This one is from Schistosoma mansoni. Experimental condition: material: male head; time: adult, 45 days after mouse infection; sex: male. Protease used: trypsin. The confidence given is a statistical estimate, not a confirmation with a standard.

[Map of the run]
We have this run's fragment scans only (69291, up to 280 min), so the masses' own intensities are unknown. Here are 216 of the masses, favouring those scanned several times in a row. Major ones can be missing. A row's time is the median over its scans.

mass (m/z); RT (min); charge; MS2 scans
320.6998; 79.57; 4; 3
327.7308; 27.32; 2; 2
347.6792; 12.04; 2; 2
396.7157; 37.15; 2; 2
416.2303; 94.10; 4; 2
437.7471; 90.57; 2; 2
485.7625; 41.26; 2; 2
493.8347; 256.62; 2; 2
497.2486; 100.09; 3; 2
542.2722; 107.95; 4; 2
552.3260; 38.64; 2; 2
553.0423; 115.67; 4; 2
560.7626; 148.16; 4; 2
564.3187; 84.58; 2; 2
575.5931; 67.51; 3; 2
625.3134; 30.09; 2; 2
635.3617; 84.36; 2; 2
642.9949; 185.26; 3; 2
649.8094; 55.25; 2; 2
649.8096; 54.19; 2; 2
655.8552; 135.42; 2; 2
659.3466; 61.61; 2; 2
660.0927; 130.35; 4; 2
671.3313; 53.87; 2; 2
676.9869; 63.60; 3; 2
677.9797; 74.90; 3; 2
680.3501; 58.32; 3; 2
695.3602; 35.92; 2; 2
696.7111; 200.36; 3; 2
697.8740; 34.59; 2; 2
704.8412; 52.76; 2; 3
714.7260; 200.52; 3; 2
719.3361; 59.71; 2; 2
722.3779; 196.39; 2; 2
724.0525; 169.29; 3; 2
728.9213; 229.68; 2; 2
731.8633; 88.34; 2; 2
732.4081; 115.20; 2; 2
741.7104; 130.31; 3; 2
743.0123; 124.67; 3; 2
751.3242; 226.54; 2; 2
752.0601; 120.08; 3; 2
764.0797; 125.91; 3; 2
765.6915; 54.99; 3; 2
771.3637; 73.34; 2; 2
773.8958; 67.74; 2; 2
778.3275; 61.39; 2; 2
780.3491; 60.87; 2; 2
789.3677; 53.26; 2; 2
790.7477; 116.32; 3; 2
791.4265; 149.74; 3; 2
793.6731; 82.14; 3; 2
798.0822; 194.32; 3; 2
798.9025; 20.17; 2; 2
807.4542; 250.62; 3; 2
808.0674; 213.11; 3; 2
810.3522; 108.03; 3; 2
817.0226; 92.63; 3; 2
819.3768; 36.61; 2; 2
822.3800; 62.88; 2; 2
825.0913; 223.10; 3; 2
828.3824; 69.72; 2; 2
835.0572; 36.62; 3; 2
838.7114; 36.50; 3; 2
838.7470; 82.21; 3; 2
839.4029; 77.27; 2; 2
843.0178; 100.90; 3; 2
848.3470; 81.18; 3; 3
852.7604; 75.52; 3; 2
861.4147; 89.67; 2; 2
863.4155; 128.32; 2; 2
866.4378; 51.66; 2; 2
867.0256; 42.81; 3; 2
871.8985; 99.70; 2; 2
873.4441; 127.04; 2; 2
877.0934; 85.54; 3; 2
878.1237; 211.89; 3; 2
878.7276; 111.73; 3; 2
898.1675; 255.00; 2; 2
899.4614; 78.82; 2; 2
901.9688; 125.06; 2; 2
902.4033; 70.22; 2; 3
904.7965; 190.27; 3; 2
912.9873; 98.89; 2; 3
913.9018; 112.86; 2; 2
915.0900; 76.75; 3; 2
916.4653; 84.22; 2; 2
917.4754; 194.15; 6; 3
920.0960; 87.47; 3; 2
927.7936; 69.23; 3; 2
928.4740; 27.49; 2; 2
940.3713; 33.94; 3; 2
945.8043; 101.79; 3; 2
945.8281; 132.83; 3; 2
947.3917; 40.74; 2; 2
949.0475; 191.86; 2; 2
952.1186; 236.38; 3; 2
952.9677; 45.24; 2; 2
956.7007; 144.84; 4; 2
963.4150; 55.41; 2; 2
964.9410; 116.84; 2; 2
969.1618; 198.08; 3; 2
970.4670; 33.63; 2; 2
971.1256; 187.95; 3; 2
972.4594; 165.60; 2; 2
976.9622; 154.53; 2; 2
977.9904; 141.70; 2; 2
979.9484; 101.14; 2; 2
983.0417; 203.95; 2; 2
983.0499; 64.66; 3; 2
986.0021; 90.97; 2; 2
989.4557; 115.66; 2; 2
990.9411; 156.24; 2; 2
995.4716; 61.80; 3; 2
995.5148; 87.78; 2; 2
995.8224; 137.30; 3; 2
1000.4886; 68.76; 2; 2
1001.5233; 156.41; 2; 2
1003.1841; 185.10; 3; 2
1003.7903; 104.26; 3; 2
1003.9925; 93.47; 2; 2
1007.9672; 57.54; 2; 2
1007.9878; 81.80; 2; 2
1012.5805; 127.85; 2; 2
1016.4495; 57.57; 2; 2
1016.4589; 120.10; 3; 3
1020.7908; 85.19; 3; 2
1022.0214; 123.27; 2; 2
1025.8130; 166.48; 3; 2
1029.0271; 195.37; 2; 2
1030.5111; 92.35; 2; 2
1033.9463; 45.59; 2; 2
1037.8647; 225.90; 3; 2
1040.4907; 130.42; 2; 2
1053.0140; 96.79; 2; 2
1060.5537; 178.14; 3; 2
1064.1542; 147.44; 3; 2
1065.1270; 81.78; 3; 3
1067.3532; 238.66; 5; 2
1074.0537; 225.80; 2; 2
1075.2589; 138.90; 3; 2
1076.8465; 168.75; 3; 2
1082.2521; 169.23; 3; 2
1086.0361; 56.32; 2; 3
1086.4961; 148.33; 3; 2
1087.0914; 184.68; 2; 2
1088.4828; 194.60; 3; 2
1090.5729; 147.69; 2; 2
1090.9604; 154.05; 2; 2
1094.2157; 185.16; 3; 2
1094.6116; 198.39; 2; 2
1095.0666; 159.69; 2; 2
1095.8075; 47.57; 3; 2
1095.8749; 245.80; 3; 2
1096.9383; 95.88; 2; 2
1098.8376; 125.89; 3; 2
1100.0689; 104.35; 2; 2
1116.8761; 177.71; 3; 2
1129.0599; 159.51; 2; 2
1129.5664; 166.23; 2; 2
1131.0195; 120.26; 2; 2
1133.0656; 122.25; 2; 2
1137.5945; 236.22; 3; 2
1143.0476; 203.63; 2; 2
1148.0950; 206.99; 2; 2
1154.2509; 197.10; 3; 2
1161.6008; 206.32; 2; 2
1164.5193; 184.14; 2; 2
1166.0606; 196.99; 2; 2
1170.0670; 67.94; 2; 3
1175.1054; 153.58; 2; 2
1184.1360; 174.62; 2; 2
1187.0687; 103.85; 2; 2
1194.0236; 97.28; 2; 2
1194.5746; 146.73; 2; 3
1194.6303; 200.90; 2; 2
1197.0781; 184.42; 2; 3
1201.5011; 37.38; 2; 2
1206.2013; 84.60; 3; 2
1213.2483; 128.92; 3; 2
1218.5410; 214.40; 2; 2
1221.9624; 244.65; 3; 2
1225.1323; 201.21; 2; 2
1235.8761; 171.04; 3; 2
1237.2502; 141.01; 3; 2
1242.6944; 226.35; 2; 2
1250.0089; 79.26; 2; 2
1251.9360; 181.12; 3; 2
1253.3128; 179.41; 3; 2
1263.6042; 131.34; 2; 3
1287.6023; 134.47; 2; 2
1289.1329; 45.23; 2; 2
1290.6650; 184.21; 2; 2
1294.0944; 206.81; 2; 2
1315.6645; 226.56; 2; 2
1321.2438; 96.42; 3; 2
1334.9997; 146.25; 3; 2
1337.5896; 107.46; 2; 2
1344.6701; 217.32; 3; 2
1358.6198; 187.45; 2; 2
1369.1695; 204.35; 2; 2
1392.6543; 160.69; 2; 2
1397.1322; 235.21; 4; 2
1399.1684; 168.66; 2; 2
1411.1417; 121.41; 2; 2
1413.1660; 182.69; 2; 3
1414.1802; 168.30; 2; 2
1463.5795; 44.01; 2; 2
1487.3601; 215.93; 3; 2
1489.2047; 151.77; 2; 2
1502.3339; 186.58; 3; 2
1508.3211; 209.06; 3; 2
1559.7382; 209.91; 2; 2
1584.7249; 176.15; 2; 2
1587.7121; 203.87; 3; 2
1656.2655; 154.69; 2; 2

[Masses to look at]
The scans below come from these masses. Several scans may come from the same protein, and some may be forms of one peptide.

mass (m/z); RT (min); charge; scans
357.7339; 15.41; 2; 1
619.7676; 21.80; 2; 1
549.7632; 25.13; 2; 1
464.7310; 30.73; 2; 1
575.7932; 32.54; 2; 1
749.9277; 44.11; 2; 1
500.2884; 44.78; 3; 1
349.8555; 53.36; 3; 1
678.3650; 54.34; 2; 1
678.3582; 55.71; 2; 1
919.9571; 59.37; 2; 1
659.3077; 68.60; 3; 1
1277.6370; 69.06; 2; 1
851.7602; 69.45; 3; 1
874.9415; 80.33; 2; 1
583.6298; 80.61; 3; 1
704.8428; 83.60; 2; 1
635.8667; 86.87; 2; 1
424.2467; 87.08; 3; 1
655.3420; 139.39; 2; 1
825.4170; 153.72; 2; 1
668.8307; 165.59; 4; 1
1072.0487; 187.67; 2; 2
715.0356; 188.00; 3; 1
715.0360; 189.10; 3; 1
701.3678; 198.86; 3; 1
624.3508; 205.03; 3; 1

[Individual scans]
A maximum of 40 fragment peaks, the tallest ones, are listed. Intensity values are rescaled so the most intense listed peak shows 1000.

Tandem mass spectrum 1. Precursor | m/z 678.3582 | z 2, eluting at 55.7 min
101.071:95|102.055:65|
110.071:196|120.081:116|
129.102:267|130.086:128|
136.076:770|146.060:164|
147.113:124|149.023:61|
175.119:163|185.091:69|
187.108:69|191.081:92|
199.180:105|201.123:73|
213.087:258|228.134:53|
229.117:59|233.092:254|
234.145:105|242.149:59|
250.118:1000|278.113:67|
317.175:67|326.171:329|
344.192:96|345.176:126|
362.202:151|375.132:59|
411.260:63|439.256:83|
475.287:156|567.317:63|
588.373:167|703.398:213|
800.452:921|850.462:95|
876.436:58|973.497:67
What each peak is: 102.055 = Imm-E, 110.071 = Imm-H, 129.102 = y1-H2O, 130.086 = y1-NH3, 147.113 = y1, 187.108 = b2, 234.145 = y2
Hits:
* SVLIAIDGSEHSK - low
* TKNLLNYSSTSK - very low
More than one peptide fits the precursor and some of the fragments.

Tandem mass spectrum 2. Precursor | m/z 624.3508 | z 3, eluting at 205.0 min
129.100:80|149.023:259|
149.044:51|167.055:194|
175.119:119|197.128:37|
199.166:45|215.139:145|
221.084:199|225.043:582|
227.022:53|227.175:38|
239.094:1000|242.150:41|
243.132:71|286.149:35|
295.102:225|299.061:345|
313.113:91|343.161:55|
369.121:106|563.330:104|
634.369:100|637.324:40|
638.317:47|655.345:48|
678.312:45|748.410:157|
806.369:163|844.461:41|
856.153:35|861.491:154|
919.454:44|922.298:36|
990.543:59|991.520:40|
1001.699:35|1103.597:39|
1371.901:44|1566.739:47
What each peak is: 175.119 = y1, 286.149 = y2-NH3, 563.330 = y4, 634.369 = y5, 637.324 = b6-H2O, 638.317 = b6-NH3, 655.345 = b6, 748.410 = y6, 844.461 = y7-NH3, 861.491 = y7, 990.543 = y8
Hits:
* QALLNDLLELNAFLQR - high

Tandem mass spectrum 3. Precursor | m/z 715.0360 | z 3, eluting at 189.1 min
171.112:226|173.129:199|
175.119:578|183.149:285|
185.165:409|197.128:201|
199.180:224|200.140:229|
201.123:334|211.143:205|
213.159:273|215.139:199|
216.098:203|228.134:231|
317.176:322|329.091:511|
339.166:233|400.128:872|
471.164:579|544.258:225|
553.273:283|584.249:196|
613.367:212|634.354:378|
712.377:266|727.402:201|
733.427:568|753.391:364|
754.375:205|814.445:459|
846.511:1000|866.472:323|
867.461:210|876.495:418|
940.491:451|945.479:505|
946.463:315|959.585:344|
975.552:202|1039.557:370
What each peak is: 175.119 = y1, 613.367 = y5, 727.402 = y6, 814.445 = y7, 940.491 = y17-H2O 2+, 945.479 = y8
Hits:
* NMLDSPLVQSLMSNPEVIR - high

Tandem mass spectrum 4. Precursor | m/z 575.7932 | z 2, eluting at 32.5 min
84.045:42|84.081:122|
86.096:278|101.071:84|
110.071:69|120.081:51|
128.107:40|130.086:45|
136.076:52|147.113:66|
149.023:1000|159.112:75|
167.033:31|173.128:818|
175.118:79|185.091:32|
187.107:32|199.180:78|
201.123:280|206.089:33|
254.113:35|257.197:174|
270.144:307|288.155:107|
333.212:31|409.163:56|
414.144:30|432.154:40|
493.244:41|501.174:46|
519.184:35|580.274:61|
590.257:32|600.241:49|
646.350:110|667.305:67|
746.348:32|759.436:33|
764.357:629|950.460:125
What each peak is: 84.081 = Imm-K-NH3, 130.086 = y1-NH3, 147.113 = y1, 159.112 = int(VS-CO), 173.128 = a2, 185.091 = int(PS), 187.107 = int(VS), 201.123 = b2, 270.144 = b3-H2O, 288.155 = b3, 333.212 = y3, 432.154 = int(PSSC[+57.0215]), 493.244 = y4, 519.184 = int(PSSC[+57.0215]S), 580.274 = y5, 667.305 = y6, 746.348 = y7-H2O, 764.357 = y7, 950.460 = y9
Hits:
* TVSVPSSC[+57.0215]SVK - very high

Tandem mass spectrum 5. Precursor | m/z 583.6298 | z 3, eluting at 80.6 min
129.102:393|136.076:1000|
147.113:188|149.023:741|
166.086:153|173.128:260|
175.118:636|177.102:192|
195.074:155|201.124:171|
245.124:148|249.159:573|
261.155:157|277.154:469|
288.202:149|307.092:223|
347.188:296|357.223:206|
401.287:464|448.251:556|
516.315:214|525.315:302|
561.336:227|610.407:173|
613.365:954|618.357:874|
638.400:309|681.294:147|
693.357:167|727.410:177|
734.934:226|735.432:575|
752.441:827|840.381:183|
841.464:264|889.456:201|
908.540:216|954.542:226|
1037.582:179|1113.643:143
What each peak is: 175.118 = y1, 195.074 = b2-NH3, 288.202 = y2, 401.287 = y3, 516.315 = y4, 613.365 = y5, 727.410 = y6, 841.464 = y7, 954.542 = y8, 1037.582 = y9-CH4SO
Hits:
* NPELGHM[+15.9949]LNNPDLLR - very high

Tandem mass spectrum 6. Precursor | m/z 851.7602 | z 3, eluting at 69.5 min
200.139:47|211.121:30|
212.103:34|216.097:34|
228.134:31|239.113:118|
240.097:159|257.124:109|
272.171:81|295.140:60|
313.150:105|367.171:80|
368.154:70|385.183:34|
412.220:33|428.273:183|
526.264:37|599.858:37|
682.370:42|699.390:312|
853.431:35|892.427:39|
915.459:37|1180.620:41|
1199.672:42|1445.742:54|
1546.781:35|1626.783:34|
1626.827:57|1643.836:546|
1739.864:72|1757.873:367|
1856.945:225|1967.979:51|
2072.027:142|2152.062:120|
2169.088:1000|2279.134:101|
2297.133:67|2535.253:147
What each peak is: 200.139 = int(QV-CO), 212.103 = int(NP), 216.097 = int(SQ), 228.134 = int(QV), 239.113 = b2-H2O, 240.097 = b2-NH3, 257.124 = b2, 272.171 = y2, 295.140 = int(QPS-H2O), 313.150 = int(QPS), 367.171 = b3-H2O, 368.154 = b3-NH3, 385.183 = b3, 412.220 = int(PSQV), 428.273 = y3, 526.264 = int(PSQVN), 682.370 = y6-NH3, 699.390 = y6, 892.427 = b8-H2O, 915.459 = y8, 1445.742 = y14, 1546.781 = y15, 1643.836 = y16, 1739.864 = b17, 1757.873 = y17, 1856.945 = y18, 1967.979 = y19-NH3, 2072.027 = y20, 2152.062 = y21-NH3, 2169.088 = y21, 2279.134 = y22-H2O, 2297.133 = y22
Hits:
* QQQPSQVNPTGTSSVVTDVGDRPR - very high

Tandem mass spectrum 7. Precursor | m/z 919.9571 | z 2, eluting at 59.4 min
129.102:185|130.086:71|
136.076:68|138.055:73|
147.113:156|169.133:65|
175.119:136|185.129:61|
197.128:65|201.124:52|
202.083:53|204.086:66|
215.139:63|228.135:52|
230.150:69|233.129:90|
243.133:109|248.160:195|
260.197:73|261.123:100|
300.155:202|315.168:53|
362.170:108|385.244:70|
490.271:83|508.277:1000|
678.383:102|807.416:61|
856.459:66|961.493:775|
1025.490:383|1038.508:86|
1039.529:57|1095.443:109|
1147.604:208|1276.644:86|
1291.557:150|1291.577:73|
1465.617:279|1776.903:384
What each peak is: 175.119 = y1, 185.129 = b2, 961.493 = y9-CH4SO, 1025.490 = y9, 1147.604 = y11-CH4SO, 1276.644 = y12-CH4SO
Hits:
* AISNLESVPGGM[+15.9949]NHLQR - low
* TVC[+57.0215]TIRYTANHC[+57.0215]TIK at M+1 - very low
More than one peptide fits the precursor and some of the fragments.

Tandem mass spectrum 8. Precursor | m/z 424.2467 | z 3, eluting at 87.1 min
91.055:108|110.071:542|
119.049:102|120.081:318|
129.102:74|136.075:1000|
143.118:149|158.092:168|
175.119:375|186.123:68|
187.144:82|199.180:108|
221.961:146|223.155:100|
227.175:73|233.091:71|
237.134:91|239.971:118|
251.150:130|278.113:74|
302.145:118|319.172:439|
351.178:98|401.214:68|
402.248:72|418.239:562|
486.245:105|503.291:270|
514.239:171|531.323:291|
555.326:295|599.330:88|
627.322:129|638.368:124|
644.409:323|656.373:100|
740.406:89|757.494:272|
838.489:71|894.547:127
What each peak is: 110.071 = Imm-H, 136.075 = Imm-Y, 158.092 = y1-NH3, 175.119 = y1, 199.180 = int(LL-CO), 223.155 = int(HL-CO), 227.175 = int(LL), 237.134 = int(VH), 251.150 = int(HL), 278.113 = b2, 302.145 = y3-NH3, 319.172 = y3, 351.178 = int(NVH), 401.214 = y4-NH3, 418.239 = y4, 486.245 = a4, 514.239 = b4, 531.323 = y5, 599.330 = a5, 627.322 = b5, 644.409 = y6, 740.406 = b6, 757.494 = y7, 894.547 = y8
Hits:
* YNVHLLIVGSR - very high

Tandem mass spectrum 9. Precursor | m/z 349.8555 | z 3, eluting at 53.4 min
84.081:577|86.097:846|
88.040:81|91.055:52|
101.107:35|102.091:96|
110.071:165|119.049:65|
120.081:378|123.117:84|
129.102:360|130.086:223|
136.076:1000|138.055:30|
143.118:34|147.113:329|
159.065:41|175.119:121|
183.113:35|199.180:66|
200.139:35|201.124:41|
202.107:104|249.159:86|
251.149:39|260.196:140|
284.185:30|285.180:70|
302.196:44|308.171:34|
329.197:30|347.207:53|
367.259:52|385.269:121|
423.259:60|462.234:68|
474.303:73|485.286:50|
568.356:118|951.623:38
What each peak is: 84.081 = Imm-K-NH3, 86.097 = Imm-L/I, 88.040 = Imm-D, 101.107 = a1, 120.081 = Imm-F, 129.102 = y1-H2O, 130.086 = y1-NH3, 136.076 = Imm-Y, 147.113 = y1, 183.113 = b2-NH3, 200.139 = b2, 260.196 = y2, 329.197 = b3-H2O, 347.207 = b3, 423.259 = y3, 462.234 = b4
Hits:
* KAFDYYLK - very high

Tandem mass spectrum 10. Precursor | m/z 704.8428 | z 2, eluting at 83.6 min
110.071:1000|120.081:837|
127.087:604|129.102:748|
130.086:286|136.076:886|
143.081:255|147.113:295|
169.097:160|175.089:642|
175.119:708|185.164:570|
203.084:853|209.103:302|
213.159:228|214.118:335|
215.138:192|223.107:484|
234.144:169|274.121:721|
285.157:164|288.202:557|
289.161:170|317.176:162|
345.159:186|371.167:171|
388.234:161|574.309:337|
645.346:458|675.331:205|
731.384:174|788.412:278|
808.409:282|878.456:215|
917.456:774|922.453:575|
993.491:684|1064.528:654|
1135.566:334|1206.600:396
What each peak is: 136.076 = Imm-Y, 143.081 = int(AA), 175.089 = a2, 175.119 = y1, 203.084 = b2, 214.118 = int(VN), 274.121 = b3, 285.157 = int(AAAA), 289.161 = y2, 345.159 = b4, 388.234 = y3, 574.309 = y4, 645.346 = y5, 808.409 = y6, 922.453 = y7, 993.491 = y8, 1064.528 = y9, 1135.566 = y10, 1206.600 = y11
Hits:
* AMAAAANYAWVNR - very high

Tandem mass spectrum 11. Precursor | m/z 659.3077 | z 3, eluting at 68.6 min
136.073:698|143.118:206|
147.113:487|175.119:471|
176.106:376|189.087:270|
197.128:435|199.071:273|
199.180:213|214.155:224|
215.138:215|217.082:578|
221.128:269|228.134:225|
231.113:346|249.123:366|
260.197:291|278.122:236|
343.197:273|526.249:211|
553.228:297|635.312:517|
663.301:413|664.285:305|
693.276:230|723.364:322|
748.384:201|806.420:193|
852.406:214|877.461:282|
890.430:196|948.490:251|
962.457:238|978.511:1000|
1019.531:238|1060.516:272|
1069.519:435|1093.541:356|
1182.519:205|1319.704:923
What each peak is: 136.073 = Imm-Y, 147.113 = y1, 214.155 = a2, 260.197 = y2, 526.249 = b5-H2O, 663.301 = b6-H2O, 664.285 = b6-NH3, 723.364 = y6, 852.406 = y7, 890.430 = b8-H2O, 1182.519 = y10
Hits:
* QLAC[+57.0215]AHINSEEGQDYLK - high

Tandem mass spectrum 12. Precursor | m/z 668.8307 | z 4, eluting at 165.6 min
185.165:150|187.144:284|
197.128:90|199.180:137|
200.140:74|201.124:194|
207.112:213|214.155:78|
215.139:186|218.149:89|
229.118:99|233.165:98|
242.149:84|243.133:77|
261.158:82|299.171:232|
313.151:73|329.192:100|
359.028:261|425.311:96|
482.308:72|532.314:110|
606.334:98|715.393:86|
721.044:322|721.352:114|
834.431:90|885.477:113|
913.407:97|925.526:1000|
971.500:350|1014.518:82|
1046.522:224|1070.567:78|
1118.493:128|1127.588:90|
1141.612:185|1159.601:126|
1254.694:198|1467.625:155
What each peak is: 200.140 = y2-H2O, 201.124 = y2-NH3, 218.149 = y2, 233.165 = a2, 243.133 = b4 2+, 261.158 = b2, 299.171 = int(NIA), 913.407 = b8, 1046.522 = y9, 1141.612 = y10-H2O, 1159.601 = y10, 1254.694 = y11-H2O
Hits:
* IFHSTPDDLDMQIIYDVSHNIAK - high

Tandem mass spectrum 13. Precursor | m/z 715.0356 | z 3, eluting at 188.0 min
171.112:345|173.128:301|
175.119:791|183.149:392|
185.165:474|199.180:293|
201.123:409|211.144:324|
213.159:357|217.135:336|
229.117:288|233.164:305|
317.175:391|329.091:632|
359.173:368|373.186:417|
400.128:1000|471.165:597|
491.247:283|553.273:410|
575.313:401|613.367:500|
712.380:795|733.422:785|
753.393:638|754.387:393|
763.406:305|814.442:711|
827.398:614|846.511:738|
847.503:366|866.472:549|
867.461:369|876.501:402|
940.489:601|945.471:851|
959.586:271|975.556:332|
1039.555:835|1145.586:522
The same precursor as scan 3. Shared peaks include that scan's y1, y5, y7 and y8.
What each peak is: 175.119 = y1, 359.173 = b3, 613.367 = y5, 814.442 = y7, 940.489 = y17-H2O 2+, 945.471 = y8, 1145.586 = y10
Hits:
* NMLDSPLVQSLMSNPEVIR - high

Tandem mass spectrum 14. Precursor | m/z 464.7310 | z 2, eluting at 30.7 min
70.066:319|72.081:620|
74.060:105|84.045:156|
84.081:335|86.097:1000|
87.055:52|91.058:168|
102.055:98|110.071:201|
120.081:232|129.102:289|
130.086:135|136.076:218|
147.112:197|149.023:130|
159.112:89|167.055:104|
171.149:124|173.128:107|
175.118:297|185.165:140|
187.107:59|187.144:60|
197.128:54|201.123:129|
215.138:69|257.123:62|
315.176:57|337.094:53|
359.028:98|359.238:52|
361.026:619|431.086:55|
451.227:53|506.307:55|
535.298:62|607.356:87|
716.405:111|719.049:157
What each peak is: 74.060 = Imm-T, 86.097 = Imm-L/I, 120.081 = Imm-F, 175.118 = y1, 359.238 = y3, 506.307 = y4, 607.356 = y5
Hits:
* SSM[+15.9949]TFLAR - very high

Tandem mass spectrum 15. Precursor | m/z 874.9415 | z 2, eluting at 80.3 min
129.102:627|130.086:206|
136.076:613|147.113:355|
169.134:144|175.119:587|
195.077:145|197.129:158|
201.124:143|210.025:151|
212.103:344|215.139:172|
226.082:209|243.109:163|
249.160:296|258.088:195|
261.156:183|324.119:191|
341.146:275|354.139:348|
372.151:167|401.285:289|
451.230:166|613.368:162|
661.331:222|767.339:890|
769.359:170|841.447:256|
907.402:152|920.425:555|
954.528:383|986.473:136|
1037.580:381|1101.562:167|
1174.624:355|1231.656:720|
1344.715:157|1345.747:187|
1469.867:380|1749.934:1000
Same neutral mass as scan 5, in a different charge state and at about the same time. Shared peaks include scan 5's y1, y3, y5, y7 and y8.
What each peak is: 175.119 = y1, 195.077 = b2-NH3, 212.103 = b2, 324.119 = b3-NH3, 341.146 = b3, 401.285 = y3, 613.368 = y5, 841.447 = y7, 954.528 = y8, 1101.562 = y9, 1174.624 = y10-CH4SO, 1231.656 = y11-CH4SO
Hits:
* NPELGHM[+15.9949]LNNPDLLR - very high

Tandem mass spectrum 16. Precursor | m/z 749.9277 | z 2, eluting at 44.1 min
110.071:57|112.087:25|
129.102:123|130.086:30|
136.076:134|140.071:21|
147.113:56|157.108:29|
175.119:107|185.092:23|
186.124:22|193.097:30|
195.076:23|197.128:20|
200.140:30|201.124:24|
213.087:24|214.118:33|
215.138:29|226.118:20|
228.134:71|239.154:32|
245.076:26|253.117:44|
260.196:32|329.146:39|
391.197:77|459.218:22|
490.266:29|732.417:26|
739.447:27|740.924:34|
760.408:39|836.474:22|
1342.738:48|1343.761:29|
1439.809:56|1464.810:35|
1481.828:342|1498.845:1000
What each peak is: 112.087 = Imm-R-NH3, 157.108 = y1-H2O, 175.119 = y1, 732.417 = a7, 739.447 = y7, 740.924 = precursor-H2O 2+, 760.408 = b7, 1342.738 = y13, 1498.845 = precursor
Hits:
* RPSGFSKPPIIGSR - low
* RPSGFSKIPPIGSR - very low
More than one peptide fits the precursor and some of the fragments.

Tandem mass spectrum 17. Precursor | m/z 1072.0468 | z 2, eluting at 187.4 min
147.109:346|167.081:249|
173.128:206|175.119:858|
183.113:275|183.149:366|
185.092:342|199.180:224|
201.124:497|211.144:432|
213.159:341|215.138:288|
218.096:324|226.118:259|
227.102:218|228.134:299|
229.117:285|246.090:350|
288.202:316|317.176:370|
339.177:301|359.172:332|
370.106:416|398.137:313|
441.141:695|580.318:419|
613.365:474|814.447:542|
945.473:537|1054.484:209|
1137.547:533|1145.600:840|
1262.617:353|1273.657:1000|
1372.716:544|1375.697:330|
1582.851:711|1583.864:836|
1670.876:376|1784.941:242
Same neutral mass as scan 13, at another charge. Shared peaks include that scan's b3, y1, y5, y7, y8 and y10.
What each peak is: 167.081 = int(SP-H2O), 173.128 = int(SL-CO), 175.119 = y1, 183.113 = int(SL-H2O), 183.149 = int(PL-CO), 185.092 = int(SP), 201.124 = int(SL), 211.144 = int(PL), 213.159 = int(LV), 218.096 = a2, 227.102 = int(PE), 228.134 = int(VQ), 229.117 = int(LD), 246.090 = b2, 288.202 = y2, 359.172 = b3, 613.365 = y5, 814.447 = y7, 945.473 = y8, 1145.600 = y10, 1273.657 = y11, 1372.716 = y12, 1582.851 = y14, 1583.864 = y14 iso1, 1784.941 = y16
Hits:
* NMLDSPLVQSLMSNPEVIR - very high

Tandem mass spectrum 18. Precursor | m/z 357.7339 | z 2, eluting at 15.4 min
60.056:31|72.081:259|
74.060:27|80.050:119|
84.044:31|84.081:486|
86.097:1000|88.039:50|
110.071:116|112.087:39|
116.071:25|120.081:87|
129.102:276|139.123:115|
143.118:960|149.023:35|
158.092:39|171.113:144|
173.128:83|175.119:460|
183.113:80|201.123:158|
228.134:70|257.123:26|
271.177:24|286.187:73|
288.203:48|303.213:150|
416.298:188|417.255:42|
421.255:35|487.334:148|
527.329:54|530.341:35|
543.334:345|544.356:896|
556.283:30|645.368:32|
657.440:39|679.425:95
What each peak is: 84.081 = Imm-K-NH3, 86.097 = Imm-L/I, 112.087 = Imm-R-NH3, 143.118 = a2, 158.092 = y1-NH3, 171.113 = b2, 175.119 = y1, 228.134 = b3, 286.187 = y2-NH3, 303.213 = y2, 416.298 = y3, 487.334 = y4, 527.329 = y5-NH3, 544.356 = y5, 657.440 = y6
Hits:
* GLGAIKR - very high

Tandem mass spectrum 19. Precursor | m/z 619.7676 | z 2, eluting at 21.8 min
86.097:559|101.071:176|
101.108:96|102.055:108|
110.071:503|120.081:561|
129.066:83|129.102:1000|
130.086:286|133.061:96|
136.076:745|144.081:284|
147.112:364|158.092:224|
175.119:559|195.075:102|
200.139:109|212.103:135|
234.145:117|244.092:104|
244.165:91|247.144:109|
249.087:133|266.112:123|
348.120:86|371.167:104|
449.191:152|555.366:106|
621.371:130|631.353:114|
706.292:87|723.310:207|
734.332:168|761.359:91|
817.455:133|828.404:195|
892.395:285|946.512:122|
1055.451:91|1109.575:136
What each peak is: 101.071 = Imm-Q, 102.055 = Imm-E, 158.092 = y1-NH3, 175.119 = y1, 195.075 = b2-NH3, 212.103 = b2, 266.112 = b3-NH3
Hits:
* NPAM[+15.9949]M[+15.9949]QEMVR - low
* NPAMM[+15.9949]QEM[+15.9949]VR - very low
* NPAM[+15.9949]MQEM[+15.9949]VR - very low
Positional isomers that this scan does not fully resolve.

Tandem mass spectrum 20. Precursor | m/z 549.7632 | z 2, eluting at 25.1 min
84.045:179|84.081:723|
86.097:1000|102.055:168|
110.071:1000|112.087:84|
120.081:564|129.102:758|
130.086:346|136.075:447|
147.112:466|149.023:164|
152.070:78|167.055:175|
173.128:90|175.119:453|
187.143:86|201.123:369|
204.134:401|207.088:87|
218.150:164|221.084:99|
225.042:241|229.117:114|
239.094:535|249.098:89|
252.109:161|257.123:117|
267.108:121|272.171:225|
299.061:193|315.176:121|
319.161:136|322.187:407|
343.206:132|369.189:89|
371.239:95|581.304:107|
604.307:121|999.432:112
What each peak is: 84.045 = Imm-E-H2O, 84.081 = Imm-K-NH3, 102.055 = Imm-E, 110.071 = Imm-H, 129.102 = y1-H2O, 130.086 = y1-NH3, 147.112 = y1, 201.123 = a2, 204.134 = y2, 229.117 = b2, 319.161 = y3, 604.307 = y5
Hits:
* VEEHWVDGK - very high

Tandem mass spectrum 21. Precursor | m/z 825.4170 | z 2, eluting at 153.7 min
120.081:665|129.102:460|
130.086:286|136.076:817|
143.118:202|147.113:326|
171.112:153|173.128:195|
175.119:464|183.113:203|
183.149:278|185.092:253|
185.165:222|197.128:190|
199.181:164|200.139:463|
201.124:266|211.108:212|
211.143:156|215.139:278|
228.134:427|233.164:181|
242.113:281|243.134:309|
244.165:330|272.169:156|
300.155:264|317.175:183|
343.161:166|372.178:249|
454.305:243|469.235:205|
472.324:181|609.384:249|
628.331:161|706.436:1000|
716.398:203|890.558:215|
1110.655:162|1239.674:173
What each peak is: 129.102 = y1-H2O, 130.086 = y1-NH3, 136.076 = Imm-Y, 147.113 = y1, 200.139 = a2, 211.108 = b2-NH3, 228.134 = b2, 343.161 = b3, 628.331 = y5-NH3, 716.398 = y6
Hits:
* NLDYTDVLAQLQEK - high

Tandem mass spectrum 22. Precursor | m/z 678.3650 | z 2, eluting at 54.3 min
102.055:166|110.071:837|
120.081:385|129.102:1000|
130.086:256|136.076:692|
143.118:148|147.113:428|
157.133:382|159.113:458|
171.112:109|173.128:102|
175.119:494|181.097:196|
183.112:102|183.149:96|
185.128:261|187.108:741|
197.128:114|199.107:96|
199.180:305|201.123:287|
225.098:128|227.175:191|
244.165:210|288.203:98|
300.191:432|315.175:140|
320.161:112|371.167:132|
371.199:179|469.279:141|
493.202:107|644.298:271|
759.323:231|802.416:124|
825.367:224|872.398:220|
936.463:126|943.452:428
What each peak is: 102.055 = Imm-E, 110.071 = Imm-H, 129.102 = y1-H2O, 130.086 = y1-NH3, 147.113 = y1, 157.133 = int(IA-CO), 159.113 = a2, 185.128 = int(IA), 187.108 = b2, 199.180 = int(LI-CO), 225.098 = int(HS), 227.175 = int(LI), 300.191 = b3, 371.167 = y7-H2O 2+, 371.199 = y3, 644.298 = y6, 759.323 = y7, 872.398 = y8, 943.452 = y9
Hits:
* SVLIAIDGSEHSK - very high

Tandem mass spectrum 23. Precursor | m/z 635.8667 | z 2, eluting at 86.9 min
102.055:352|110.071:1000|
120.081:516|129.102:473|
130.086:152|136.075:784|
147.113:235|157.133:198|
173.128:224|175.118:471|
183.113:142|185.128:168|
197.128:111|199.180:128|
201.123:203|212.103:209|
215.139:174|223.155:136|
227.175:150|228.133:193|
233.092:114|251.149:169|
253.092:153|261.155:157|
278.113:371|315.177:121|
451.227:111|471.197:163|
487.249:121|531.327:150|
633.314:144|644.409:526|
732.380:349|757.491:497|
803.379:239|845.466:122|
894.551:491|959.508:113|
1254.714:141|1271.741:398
Same neutral mass as scan 8, at another charge and at about the same time. The peaks in common include that scan's b2, y1, y5, y6, y7 and y8.
What each peak is: 110.071 = Imm-H, 136.075 = Imm-Y, 175.118 = y1, 199.180 = int(LL-CO), 223.155 = int(HL-CO), 227.175 = int(LL), 251.149 = int(HL), 278.113 = b2, 531.327 = y5, 644.409 = y6, 757.491 = y7, 894.551 = y8
Hits:
* YNVHLLIVGSR - very high

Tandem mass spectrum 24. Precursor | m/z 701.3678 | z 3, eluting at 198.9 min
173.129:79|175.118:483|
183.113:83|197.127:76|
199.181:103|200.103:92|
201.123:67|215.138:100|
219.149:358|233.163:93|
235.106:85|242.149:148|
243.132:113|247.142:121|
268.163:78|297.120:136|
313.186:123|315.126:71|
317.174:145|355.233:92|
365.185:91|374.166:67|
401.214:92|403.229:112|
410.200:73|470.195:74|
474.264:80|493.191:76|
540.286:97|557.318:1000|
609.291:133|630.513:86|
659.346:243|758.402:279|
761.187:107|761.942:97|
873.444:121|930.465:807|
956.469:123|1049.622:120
What each peak is: 175.118 = y1, 297.120 = b3-H2O, 313.186 = int(LQA), 315.126 = b3, 403.229 = y3, 410.200 = b4-H2O, 474.264 = y4, 609.291 = b6-H2O, 659.346 = y6, 758.402 = y7, 873.444 = y8, 930.465 = y9
Hits:
* EANLQALIATFGDVNAAIDR - high

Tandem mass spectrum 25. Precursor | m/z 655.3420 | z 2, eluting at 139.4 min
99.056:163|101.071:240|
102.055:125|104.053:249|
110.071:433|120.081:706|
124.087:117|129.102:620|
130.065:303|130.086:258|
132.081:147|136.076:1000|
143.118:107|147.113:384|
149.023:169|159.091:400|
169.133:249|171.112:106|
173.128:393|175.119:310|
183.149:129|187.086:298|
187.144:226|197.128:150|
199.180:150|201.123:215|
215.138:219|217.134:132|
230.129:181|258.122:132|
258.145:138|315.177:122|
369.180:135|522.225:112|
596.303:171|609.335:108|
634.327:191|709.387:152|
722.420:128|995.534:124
What each peak is: 101.071 = Imm-Q, 102.055 = Imm-E, 120.081 = Imm-F, 129.102 = y1-H2O, 130.086 = y1-NH3, 147.113 = y1, 159.091 = Imm-W, 230.129 = a2, 258.122 = b2, 258.145 = y2-NH3, 596.303 = y5, 709.387 = y6
Hits:
* AWTEILSSFQK - high

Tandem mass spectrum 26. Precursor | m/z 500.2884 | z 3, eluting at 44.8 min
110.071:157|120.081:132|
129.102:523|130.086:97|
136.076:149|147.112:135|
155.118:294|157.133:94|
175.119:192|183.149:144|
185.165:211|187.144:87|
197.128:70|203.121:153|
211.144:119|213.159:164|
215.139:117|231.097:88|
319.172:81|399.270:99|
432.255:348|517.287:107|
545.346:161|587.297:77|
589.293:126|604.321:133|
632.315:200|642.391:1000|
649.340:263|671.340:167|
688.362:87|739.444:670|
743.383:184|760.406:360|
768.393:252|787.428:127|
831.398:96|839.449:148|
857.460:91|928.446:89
What each peak is: 120.081 = Imm-F, 175.119 = y1, 183.149 = int(PI-CO), 211.144 = int(PI), 319.172 = y3, 432.255 = y4, 604.321 = a6, 632.315 = b6, 642.391 = y6, 739.444 = y7, 743.383 = b7-NH3, 760.406 = b7, 839.449 = b8-H2O, 857.460 = b8
Hits:
* RPSGFSKPPIIGSR - very high

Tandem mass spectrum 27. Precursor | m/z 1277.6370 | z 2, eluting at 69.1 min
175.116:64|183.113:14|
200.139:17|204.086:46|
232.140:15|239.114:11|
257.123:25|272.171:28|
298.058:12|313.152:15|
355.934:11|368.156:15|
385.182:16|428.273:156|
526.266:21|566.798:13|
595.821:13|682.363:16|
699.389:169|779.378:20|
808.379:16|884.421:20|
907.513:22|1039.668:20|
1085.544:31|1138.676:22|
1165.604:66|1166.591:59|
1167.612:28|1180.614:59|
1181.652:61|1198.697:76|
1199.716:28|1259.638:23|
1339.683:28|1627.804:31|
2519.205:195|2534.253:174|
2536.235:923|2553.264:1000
What each peak is: 175.116 = y1, 239.114 = b2-H2O, 257.123 = b2, 272.171 = y2, 368.156 = b3-NH3, 385.182 = b3, 428.273 = y3, 526.266 = y4-NH3, 682.363 = y6-NH3, 699.389 = y6, 779.378 = b7-NH3, 2553.264 = precursor
Hits:
* QQQPSQVNPTGTSSVVTDVGDRPR at M+1 - high
* QQQPSQ[+0.9840]VNPTGTSSVVTDVGDRPR - very low
The 1 Da shift has two readings: isotope or deamidation.

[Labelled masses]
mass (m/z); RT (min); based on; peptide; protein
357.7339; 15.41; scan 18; GLGAIKR; Smp_200240 (G4V5S1)
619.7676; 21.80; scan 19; NPAM[+15.9949]M[+15.9949]QEMVR (only a guess); Ubiquilin 1,2, putative (G4M0X2), if the peptide is right
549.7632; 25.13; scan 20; VEEHWVDGK; RNA-splicing ligase RtcB homolog (A0A3Q0KHV1)
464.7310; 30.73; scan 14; SSM[+15.9949]TFLAR; RNA-splicing ligase RtcB homolog (A0A3Q0KHV1)
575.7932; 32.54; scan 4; TVSVPSSC[+57.0215]SVK; Ubiquilin 1,2, putative (G4M0X2)
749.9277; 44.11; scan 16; RPSGFSKPPIIGSR (only a guess); Smp_200240 (G4V5S1), if the peptide is right
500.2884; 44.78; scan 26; RPSGFSKPPIIGSR; Smp_200240 (G4V5S1)
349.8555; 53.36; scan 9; KAFDYYLK; Smp_200240 (G4V5S1)
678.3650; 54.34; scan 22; SVLIAIDGSEHSK; a variant or close relative of Smp_200240 (G4V5S1)
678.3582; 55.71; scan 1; SVLIAIDGSEHSK (uncertain); a variant or close relative of Smp_200240 (G4V5S1), if the peptide is right
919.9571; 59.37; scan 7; AISNLESVPGGM[+15.9949]NHLQR (uncertain); Ubiquilin 1,2, putative (G4M0X2), if the peptide is right
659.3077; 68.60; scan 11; QLAC[+57.0215]AHINSEEGQDYLK; RNA-splicing ligase RtcB homolog (A0A3Q0KHV1)
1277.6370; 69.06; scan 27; QQQPSQVNPTGTSSVVTDVGDRPR at M+1; Ubiquilin 1,2, putative (G4M0X2)
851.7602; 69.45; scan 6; QQQPSQVNPTGTSSVVTDVGDRPR; Ubiquilin 1,2, putative (G4M0X2)
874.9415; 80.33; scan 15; NPELGHM[+15.9949]LNNPDLLR; Ubiquilin 1,2, putative (G4M0X2)
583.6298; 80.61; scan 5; NPELGHM[+15.9949]LNNPDLLR; Ubiquilin 1,2, putative (G4M0X2)
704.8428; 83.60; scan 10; AMAAAANYAWVNR; RNA-splicing ligase RtcB homolog (A0A3Q0KHV1)
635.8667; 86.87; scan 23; YNVHLLIVGSR; a variant or close relative of Smp_200240 (G4V5S1)
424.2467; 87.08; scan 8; YNVHLLIVGSR; a variant or close relative of Smp_200240 (G4V5S1)
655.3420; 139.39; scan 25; AWTEILSSFQK; CDK5RAP3-like protein (A0A5K4F2G9)
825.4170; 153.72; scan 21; NLDYTDVLAQLQEK; RNA-splicing ligase RtcB homolog (A0A3Q0KHV1)
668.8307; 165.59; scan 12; IFHSTPDDLDMQIIYDVSHNIAK; RNA-splicing ligase RtcB homolog (A0A3Q0KHV1)
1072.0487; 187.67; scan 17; NMLDSPLVQSLMSNPEVIR; Ubiquilin 1,2, putative (G4M0X2)
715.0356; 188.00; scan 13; NMLDSPLVQSLMSNPEVIR; Ubiquilin 1,2, putative (G4M0X2)
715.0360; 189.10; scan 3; NMLDSPLVQSLMSNPEVIR; Ubiquilin 1,2, putative (G4M0X2)
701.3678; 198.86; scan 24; EANLQALIATFGDVNAAIDR; Ubiquilin 1,2, putative (G4M0X2)
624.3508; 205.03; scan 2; QALLNDLLELNAFLQR; CDK5RAP3-like protein (A0A5K4F2G9)

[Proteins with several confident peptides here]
- Scans 2 and 25: 2 peptides of CDK5RAP3-like protein (A0A5K4F2G9). These scans cover residues 94-104 and 380-395 of its 560 residues.
- Scans 3, 4, 5, 6, 13, 15, 17, 24 and 27: 5 peptides of Ubiquilin 1,2, putative (G4M0X2). These scans cover residues 16-26, 76-99, 138-156, 172-186 and 516-535 of its 543 residues. Scans 7 and 19 may belong here too.
- Scans 8, 9, 18, 22, 23 and 26: 5 peptides of Smp_200240 (G4V5S1) or of its close relatives. Scans 1 and 16 may belong here too.
- Scans 10, 11, 12, 14, 20 and 21: 6 peptides of RNA-splicing ligase RtcB homolog (A0A3Q0KHV1). These scans cover residues 292-329, 335-366 and 442-455 of its 505 residues.